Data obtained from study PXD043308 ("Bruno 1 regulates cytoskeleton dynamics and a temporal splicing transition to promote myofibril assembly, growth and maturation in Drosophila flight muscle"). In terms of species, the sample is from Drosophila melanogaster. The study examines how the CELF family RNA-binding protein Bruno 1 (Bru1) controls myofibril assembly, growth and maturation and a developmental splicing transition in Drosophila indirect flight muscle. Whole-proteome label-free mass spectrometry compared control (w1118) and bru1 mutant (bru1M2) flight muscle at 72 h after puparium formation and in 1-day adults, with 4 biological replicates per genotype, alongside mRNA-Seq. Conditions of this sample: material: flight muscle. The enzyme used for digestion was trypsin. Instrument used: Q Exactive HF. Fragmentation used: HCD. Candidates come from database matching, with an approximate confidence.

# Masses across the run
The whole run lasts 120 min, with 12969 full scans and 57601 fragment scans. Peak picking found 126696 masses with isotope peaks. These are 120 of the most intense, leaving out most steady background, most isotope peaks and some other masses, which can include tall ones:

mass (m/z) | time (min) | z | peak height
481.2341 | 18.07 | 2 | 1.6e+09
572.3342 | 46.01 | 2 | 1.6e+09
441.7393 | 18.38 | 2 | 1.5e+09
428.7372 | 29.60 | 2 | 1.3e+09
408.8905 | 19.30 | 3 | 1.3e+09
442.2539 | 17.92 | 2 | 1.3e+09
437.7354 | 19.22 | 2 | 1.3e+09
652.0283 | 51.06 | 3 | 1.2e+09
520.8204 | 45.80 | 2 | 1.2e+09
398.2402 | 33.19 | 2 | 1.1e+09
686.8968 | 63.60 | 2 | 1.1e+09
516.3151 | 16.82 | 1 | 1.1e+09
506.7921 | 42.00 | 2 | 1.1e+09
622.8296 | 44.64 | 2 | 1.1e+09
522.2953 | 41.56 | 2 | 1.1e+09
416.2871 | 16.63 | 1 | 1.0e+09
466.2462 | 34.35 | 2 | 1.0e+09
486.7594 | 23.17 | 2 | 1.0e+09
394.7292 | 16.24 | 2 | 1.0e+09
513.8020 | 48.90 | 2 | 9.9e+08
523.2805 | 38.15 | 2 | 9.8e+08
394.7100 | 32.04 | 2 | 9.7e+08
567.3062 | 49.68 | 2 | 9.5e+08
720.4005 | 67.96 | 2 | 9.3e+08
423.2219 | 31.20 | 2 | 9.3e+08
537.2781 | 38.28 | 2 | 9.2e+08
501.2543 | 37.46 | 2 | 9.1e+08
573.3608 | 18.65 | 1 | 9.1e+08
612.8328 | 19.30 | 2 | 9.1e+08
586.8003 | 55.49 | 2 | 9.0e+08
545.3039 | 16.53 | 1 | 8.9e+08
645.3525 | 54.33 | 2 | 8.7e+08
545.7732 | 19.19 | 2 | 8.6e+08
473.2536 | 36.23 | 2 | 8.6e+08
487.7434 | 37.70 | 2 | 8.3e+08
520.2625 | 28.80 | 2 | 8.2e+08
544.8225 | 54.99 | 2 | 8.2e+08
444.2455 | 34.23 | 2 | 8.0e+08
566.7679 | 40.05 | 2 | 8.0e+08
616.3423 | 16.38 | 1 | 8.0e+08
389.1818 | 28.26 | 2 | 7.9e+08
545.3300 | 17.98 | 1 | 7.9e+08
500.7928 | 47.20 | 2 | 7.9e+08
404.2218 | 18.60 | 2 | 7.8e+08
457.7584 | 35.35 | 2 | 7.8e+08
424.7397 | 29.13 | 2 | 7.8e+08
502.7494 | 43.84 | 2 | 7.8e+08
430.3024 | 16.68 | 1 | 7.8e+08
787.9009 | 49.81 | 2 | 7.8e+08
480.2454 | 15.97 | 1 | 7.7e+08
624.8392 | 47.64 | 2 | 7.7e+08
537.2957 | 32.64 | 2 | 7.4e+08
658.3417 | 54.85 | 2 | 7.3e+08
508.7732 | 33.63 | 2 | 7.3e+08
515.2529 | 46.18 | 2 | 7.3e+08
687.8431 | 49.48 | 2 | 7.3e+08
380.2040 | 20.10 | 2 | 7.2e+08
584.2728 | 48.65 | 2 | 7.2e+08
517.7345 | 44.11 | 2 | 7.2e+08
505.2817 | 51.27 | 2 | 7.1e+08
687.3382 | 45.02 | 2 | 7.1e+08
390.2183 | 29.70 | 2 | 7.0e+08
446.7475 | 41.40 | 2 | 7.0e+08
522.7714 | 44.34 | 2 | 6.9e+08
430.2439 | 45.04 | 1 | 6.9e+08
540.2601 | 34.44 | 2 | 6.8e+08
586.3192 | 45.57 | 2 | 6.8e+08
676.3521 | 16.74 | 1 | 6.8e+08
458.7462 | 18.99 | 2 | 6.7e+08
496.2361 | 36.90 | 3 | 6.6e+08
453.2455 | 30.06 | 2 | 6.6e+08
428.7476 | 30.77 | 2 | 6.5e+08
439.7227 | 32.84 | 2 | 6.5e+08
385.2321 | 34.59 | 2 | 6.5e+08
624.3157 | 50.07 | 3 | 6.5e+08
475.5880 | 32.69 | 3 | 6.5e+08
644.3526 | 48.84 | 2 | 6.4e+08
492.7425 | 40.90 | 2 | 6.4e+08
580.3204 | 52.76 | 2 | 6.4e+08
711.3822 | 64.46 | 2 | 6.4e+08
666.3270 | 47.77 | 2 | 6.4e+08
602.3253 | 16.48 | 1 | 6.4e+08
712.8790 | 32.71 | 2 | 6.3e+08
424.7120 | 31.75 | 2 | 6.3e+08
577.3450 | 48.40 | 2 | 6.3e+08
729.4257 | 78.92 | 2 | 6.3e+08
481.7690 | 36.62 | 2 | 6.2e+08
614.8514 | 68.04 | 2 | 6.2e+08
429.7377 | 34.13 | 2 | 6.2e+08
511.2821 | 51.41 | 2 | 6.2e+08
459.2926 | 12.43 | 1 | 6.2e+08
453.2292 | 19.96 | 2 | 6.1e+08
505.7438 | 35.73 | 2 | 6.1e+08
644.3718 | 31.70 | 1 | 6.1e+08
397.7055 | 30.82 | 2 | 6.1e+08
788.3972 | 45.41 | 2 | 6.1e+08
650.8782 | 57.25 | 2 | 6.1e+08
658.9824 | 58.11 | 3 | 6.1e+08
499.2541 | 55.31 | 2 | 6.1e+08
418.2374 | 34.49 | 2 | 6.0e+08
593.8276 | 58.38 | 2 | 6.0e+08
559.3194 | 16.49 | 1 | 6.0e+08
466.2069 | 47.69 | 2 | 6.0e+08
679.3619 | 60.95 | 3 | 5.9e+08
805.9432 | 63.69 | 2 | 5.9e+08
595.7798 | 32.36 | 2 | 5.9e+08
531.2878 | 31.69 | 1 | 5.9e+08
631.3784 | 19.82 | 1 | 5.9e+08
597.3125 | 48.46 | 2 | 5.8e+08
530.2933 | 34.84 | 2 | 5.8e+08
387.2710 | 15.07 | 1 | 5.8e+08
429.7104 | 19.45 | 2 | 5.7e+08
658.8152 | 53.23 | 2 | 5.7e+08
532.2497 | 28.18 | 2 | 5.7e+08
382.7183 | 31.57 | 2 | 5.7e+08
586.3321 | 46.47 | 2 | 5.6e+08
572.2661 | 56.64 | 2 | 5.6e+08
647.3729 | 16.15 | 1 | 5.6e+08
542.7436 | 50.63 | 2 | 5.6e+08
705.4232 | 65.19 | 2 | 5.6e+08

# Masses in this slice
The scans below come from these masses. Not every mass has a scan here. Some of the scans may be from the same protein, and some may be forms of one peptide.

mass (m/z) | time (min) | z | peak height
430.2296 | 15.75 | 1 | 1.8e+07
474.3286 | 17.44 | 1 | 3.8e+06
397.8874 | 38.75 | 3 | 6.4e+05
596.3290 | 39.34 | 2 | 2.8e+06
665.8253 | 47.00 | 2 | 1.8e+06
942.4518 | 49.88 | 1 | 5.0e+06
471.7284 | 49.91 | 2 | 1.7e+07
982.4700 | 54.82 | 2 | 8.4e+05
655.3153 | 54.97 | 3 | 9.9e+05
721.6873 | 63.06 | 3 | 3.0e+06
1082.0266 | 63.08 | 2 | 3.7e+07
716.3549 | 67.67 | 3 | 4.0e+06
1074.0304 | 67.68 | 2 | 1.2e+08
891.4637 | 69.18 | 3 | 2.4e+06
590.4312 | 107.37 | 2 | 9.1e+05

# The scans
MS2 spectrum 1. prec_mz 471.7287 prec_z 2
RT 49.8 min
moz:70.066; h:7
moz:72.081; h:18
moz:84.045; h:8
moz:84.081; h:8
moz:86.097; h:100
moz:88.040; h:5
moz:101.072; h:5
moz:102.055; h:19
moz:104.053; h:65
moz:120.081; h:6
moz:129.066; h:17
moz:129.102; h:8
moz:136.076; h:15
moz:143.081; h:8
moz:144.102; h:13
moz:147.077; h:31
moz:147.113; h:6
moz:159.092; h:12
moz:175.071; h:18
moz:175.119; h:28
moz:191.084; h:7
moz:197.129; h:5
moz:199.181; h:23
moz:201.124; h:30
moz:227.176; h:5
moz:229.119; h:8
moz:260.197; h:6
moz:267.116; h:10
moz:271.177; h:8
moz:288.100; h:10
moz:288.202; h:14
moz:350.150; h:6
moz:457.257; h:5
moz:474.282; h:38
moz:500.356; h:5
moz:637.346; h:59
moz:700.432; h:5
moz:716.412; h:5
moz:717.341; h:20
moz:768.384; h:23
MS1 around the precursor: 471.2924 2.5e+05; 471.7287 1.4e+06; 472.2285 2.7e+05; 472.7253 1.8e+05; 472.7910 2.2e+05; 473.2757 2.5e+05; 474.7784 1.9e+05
Fragment annotation: y1 = 175.12 | y2 = 288.20 | y3 = 474.28 | y4 = 637.35 | y5 = 768.38 | b2 = 175.07 | y2-NH3 = 271.18 | y3-NH3 = 457.26 | b3-H2O = 288.10 | a2 = 147.08 | int. YW = 350.15 | imm. L/I = 86.10 | imm. M = 104.05 | imm. Y = 136.08 | imm. W = 159.09
ID: SSMYWLR
Probability: 0.99
Protein: Mitochondrial-processing peptidase subunit beta (UQCR-C1, Q9VFF0)

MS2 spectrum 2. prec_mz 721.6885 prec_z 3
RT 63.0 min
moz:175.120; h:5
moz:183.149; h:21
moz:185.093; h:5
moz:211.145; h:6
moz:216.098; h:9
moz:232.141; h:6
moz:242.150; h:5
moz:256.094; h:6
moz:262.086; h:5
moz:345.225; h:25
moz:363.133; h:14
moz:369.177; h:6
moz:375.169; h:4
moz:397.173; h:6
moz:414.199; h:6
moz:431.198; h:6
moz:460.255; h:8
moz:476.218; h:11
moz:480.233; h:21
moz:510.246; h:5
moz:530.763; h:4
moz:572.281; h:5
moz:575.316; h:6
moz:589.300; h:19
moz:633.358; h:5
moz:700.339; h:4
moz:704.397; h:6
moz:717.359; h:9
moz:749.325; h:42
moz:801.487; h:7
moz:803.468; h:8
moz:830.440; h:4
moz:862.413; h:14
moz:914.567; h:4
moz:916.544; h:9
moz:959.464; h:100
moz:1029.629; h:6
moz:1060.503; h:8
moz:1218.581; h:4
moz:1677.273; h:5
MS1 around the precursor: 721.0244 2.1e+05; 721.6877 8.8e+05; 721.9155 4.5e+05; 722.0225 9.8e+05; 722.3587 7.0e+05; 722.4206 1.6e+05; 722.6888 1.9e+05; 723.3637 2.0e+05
Fragment annotation: y1 = 175.12 | y2 = 232.14 | y3 = 345.23 | y4 = 460.26 | y6 = 749.33 | y6++ = 375.17 | y7 = 862.41 | y8 = 959.46 | y8++ = 480.23 | y9 = 1060.50 | y9++ = 530.76 | y11 = 1218.58 | b2 = 216.10 | b3 = 363.13 | b4 = 476.22 | b5 = 589.30 | b6 = 717.36 | b7 = 830.44 | b5-NH3 = 572.28 | b6-NH3 = 700.34 | int. PI-CO = 183.15 | int. PI = 211.15 | int. LQ = 242.15 | int. NM[Oxidation] = 262.09 | int. QLDG = 414.20
ID: TNM[Oxidation]LLQLDGTTPIC[Carbamidomethyl]EDIGR
Probability: 0.99
Protein: Mitochondrial-processing peptidase subunit beta (UQCR-C1, Q9VFF0)

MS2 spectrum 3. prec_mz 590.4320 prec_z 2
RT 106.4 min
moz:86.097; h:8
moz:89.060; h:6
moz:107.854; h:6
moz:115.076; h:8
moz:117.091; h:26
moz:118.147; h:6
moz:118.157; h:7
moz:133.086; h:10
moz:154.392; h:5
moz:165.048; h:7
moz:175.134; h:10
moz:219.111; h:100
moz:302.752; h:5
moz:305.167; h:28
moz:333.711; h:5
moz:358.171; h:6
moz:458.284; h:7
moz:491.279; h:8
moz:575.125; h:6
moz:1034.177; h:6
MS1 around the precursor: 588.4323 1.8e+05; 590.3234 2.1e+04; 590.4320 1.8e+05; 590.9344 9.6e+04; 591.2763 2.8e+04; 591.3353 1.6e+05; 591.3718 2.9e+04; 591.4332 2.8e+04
Fragment annotation: -
ID: none found

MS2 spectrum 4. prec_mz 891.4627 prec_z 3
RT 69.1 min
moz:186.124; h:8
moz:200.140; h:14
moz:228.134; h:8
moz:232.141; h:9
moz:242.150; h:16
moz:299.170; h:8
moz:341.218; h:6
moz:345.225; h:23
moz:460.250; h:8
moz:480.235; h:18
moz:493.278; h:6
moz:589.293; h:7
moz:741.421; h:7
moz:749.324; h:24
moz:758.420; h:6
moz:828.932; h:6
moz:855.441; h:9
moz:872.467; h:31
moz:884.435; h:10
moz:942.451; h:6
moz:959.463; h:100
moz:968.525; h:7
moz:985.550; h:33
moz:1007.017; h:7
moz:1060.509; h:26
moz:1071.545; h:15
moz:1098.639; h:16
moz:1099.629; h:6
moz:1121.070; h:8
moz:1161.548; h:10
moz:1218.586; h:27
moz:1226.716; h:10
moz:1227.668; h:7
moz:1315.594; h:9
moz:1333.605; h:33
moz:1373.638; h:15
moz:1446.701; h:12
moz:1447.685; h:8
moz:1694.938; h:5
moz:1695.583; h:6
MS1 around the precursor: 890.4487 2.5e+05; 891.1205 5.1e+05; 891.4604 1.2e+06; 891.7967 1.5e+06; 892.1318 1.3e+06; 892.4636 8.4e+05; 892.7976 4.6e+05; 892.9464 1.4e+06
Relative to scan 2, the neutral mass is about 509.32 Da heavier. The peaks in common include scan 2's y2, y3, y4, y6, y8, y8++, y9 and y11. Shifted by that mass: scan 2's b3 to 872.47 (b7 here), b4 to 985.55 (b8 here), b5 to 1098.64 (b9 here).
Fragment annotation: y2 = 232.14 | y3 = 345.23 | y4 = 460.25 | y5 = 589.29 | y6 = 749.32 | y8 = 959.46 | y8++ = 480.24 | y9 = 1060.51 | y10 = 1161.55 | y11 = 1218.59 | y12 = 1333.61 | y13 = 1446.70 | b2 = 228.13 | b3 = 341.22 | b6 = 741.42 | b7 = 872.47 | b8 = 985.55 | b8++ = 493.28 | b9 = 1098.64 | y12-H2O = 1315.59 | b7-NH3 = 855.44 | b8-NH3 = 968.53 | a2 = 200.14 | int. LQ = 242.15
ID: NLLK[Carbamidomethyl]TNMLLQLDGTTPIC[Carbamidomethyl]EDIGR
Probability: 0.70
Protein: Mitochondrial-processing peptidase subunit beta (UQCR-C1, Q9VFF0), if the peptide is right

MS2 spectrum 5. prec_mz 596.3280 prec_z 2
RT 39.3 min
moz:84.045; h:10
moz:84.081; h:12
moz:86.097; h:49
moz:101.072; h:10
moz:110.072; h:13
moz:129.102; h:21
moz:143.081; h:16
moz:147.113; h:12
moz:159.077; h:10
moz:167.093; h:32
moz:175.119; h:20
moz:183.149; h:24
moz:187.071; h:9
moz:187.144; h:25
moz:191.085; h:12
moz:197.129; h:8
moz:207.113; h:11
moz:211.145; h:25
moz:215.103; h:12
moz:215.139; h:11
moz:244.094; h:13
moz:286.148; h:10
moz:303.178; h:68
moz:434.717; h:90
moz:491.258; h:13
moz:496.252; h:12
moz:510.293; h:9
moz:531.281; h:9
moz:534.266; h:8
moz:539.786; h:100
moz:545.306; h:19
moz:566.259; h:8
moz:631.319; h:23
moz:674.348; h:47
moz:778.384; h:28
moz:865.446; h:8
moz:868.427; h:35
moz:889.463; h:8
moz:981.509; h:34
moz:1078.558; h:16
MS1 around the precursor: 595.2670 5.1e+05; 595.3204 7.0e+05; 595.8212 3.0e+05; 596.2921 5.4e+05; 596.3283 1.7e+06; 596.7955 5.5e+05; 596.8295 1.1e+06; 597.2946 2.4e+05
Fragment annotation: y1 = 175.12 | y2 = 303.18 | y4 = 545.31 | y5 = 674.35 | y6 = 868.43 | y6++ = 434.72 | y7 = 981.51 | y7++ = 491.26 | y8 = 1078.56 | y8++ = 539.79 | b2 = 211.15 | y2-NH3 = 286.15 | y8-NH3++ = 531.28 | a2 = 183.15 | int. PLH[Carbamidomethyl]E = 534.27 | int. H[Carbamidomethyl]ELE = 566.26 | imm. E-H2O = 84.05 | imm. L/I = 86.10 | imm. Q = 101.07 | imm. H = 110.07
ID: IPLH[Carbamidomethyl]ELEQR
Probability: 0.75
Protein: Mitochondrial-processing peptidase subunit beta (UQCR-C1, Q9VFF0), if the peptide is right

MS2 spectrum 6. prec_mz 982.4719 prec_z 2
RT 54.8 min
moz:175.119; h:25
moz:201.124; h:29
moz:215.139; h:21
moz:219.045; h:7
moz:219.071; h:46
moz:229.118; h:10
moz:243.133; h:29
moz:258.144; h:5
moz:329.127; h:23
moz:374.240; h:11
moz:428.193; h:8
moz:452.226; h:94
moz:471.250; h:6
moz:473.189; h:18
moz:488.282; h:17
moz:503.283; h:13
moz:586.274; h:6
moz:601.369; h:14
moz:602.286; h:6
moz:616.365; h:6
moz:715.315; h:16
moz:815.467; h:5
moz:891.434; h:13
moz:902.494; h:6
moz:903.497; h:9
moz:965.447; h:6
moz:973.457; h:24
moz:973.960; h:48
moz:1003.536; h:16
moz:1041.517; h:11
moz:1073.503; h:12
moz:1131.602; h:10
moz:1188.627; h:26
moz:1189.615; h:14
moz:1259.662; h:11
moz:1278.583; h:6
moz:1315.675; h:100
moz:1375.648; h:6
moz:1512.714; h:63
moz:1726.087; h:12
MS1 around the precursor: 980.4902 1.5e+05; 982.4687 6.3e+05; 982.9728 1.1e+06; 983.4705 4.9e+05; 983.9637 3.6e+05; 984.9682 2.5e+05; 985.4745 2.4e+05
Fragment annotation: -
ID: no reliable match

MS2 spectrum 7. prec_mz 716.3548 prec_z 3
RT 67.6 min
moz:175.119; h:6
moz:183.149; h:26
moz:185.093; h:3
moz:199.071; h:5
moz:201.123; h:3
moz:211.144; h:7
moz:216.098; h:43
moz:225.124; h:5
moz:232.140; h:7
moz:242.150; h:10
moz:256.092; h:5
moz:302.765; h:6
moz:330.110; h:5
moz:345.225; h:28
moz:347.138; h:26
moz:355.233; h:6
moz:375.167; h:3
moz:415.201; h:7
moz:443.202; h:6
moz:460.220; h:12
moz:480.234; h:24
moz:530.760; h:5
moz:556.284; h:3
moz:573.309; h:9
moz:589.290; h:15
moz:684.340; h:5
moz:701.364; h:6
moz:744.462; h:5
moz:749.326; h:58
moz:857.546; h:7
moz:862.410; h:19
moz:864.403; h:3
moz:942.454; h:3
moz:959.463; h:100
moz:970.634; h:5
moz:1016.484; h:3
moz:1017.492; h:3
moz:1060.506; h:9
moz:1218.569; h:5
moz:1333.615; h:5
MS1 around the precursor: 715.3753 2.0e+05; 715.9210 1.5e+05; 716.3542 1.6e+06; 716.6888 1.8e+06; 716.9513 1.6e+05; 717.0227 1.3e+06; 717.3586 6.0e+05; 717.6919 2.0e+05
Compared with scan 2, the neutral mass is about 16.00 Da lighter. Recurring here: scan 2's y6, y6++, y7, y8, y8++, y9, y9++ and y11. Shifted by that mass: scan 2's b3 to 347.14, b4 to 460.22, b5 to 573.31, b6 to 701.36.
Fragment annotation: y1 = 175.12 | y2 = 232.14 | y3 = 345.23 | y5 = 589.29 | y6 = 749.33 | y6++ = 375.17 | y7 = 862.41 | y8 = 959.46 | y8++ = 480.23 | y9 = 1060.51 | y9++ = 530.76 | y11 = 1218.57 | y12 = 1333.62 | b2 = 216.10 | b3 = 347.14 | b4 = 460.22 | b5 = 573.31 | b6 = 701.36 | b2-NH3 = 199.07 | b3-NH3 = 330.11 | b5-NH3 = 556.28 | b6-NH3 = 684.34 | int. PI-CO = 183.15 | int. PI = 211.14 | int. LQ = 242.15 | int. LLQ = 355.23
ID: TNMLLQLDGTTPIC[Carbamidomethyl]EDIGR
Probability: 0.99
Protein: Mitochondrial-processing peptidase subunit beta (UQCR-C1, Q9VFF0)

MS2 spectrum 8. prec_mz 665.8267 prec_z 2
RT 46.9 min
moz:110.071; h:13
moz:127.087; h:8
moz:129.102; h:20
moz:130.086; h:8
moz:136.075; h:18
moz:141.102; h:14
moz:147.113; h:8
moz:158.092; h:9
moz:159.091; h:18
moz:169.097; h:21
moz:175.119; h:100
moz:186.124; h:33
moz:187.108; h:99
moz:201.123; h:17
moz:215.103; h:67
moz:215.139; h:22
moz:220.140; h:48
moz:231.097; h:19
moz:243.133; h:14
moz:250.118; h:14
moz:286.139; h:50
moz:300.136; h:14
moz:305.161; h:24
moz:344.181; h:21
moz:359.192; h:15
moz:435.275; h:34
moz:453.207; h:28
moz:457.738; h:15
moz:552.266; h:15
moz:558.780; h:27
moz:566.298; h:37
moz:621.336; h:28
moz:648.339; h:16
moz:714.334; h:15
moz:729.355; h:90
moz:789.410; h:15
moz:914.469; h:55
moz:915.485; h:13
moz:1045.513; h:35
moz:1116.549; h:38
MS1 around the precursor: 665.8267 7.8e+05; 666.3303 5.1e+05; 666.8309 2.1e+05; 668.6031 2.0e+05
Fragment annotation: y1 = 175.12 | y3 = 453.21 | y4 = 566.30 | y5 = 729.36 | y6 = 914.47 | y6++ = 457.74 | y7 = 1045.51 | y8 = 1116.55 | y8++ = 558.78 | b2 = 215.10 | b3 = 286.14 | y1-NH3 = 158.09 | a2 = 187.11 | imm. Y = 136.08
ID: DVAMK[Carbamidomethyl]YIYDR
Probability: 0.75
Protein: Mitochondrial-processing peptidase subunit beta (UQCR-C1, Q9VFF0), if the peptide is right

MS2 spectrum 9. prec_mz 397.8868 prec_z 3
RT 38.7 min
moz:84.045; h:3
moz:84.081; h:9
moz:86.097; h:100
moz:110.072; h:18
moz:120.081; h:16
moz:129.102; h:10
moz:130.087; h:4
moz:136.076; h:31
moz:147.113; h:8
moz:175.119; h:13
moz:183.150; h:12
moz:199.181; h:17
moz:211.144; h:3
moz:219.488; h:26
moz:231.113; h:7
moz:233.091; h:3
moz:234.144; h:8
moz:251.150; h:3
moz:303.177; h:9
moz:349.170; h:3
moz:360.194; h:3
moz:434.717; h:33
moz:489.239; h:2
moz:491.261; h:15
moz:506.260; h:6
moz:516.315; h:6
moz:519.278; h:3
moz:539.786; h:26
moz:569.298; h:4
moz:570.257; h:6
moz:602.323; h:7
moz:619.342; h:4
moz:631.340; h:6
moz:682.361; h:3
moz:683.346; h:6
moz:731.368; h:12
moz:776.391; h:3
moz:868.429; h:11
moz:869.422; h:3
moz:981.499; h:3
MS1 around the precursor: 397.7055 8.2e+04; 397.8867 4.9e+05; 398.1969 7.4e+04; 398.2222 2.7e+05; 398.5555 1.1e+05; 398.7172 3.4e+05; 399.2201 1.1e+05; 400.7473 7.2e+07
Fragment annotation: y1 = 175.12 | y2 = 303.18 | y3 = 489.24 | y4 = 602.32 | y5 = 731.37 | y6 = 868.43 | y6++ = 434.72 | y7++ = 491.26 | y8++ = 539.79 | y8+++ = 360.19 | b2 = 211.14 | a2 = 183.15 | int. LH = 251.15 | int. PLHELE[Carbamidomethyl] = 776.39 | imm. E-H2O = 84.05 | imm. L/I = 86.10 | imm. H = 110.07
ID: IPLHELE[Carbamidomethyl]QR
Probability: 0.75
Protein: Mitochondrial-processing peptidase subunit beta (UQCR-C1, Q9VFF0), if the peptide is right

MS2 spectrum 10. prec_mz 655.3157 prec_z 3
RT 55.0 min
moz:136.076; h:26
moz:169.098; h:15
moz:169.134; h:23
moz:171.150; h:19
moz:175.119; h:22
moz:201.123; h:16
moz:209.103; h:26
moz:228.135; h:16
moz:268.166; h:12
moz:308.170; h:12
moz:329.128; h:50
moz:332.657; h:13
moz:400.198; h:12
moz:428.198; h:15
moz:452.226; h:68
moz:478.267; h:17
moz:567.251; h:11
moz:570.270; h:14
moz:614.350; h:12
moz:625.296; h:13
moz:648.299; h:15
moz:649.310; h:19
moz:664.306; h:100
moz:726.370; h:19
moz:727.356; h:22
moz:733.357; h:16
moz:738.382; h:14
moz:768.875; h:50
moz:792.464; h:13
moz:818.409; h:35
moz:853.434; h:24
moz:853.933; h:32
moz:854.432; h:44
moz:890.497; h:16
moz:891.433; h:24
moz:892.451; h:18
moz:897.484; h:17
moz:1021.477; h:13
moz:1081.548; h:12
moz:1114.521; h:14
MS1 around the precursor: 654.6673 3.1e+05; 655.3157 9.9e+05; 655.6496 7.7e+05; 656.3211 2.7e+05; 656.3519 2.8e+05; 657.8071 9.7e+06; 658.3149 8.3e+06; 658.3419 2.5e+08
Fragment annotation: y1 = 175.12 | y3 = 452.23 | y4 = 567.25 | y5 = 664.31 | y5++ = 332.66 | y7 = 891.43 | y11++ = 648.30 | y13++ = 733.36 | y14++ = 768.88 | y15++ = 818.41 | y16++ = 853.93 | b3 = 329.13 | b4 = 428.20 | b6 = 570.27 | a4 = 400.20 | parent-H2O+++ = 649.31 | int. PA = 169.10 | int. NL = 228.14 | int. PAV = 268.17 | imm. Y = 136.08 | y16++ isotope = 854.43
ID: C[Carbamidomethyl]PAVAAVGPVENLPDYNR and a sodium ion in place of a proton (+21.982 Da), position not fixed by the fragments
Probability: 0.90
Protein: Mitochondrial-processing peptidase subunit beta (UQCR-C1, Q9VFF0)

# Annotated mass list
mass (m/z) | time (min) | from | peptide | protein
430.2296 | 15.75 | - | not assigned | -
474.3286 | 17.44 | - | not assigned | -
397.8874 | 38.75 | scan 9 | IPLHELE[Carbamidomethyl]QR (uncertain) | UQCR-C1, if the peptide is right
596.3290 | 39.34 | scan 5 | IPLH[Carbamidomethyl]ELEQR (uncertain) | UQCR-C1, if the peptide is right
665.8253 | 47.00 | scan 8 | DVAMK[Carbamidomethyl]YIYDR (uncertain) | UQCR-C1, if the peptide is right
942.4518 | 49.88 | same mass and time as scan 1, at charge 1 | SSMYWLR | UQCR-C1
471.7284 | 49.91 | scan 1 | SSMYWLR | UQCR-C1
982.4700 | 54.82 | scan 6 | not assigned | -
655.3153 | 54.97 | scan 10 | C[Carbamidomethyl]PAVAAVGPVENLPDYNR, carrying a sodium ion in place of a proton (+21.982 Da) at an undetermined site | UQCR-C1
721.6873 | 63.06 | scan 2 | TNM[Oxidation]LLQLDGTTPIC[Carbamidomethyl]EDIGR | UQCR-C1
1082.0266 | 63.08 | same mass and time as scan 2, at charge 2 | TNM[Oxidation]LLQLDGTTPIC[Carbamidomethyl]EDIGR | UQCR-C1
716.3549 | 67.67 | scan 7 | TNMLLQLDGTTPIC[Carbamidomethyl]EDIGR | UQCR-C1
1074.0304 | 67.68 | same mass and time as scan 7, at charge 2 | TNMLLQLDGTTPIC[Carbamidomethyl]EDIGR | UQCR-C1
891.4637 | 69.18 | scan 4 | NLLK[Carbamidomethyl]TNMLLQLDGTTPIC[Carbamidomethyl]EDIGR (uncertain) | UQCR-C1, if the peptide is right
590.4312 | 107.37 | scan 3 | not assigned | -

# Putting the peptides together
- Scans 1, 2, 7 and 10: 3 peptides of Mitochondrial-processing peptidase subunit beta (UQCR-C1, Q9VFF0). These scans cover residues 387-405, 443-460 and 463-469 of its 470 residues. Scans 4, 5, 8 and 9 may belong here too.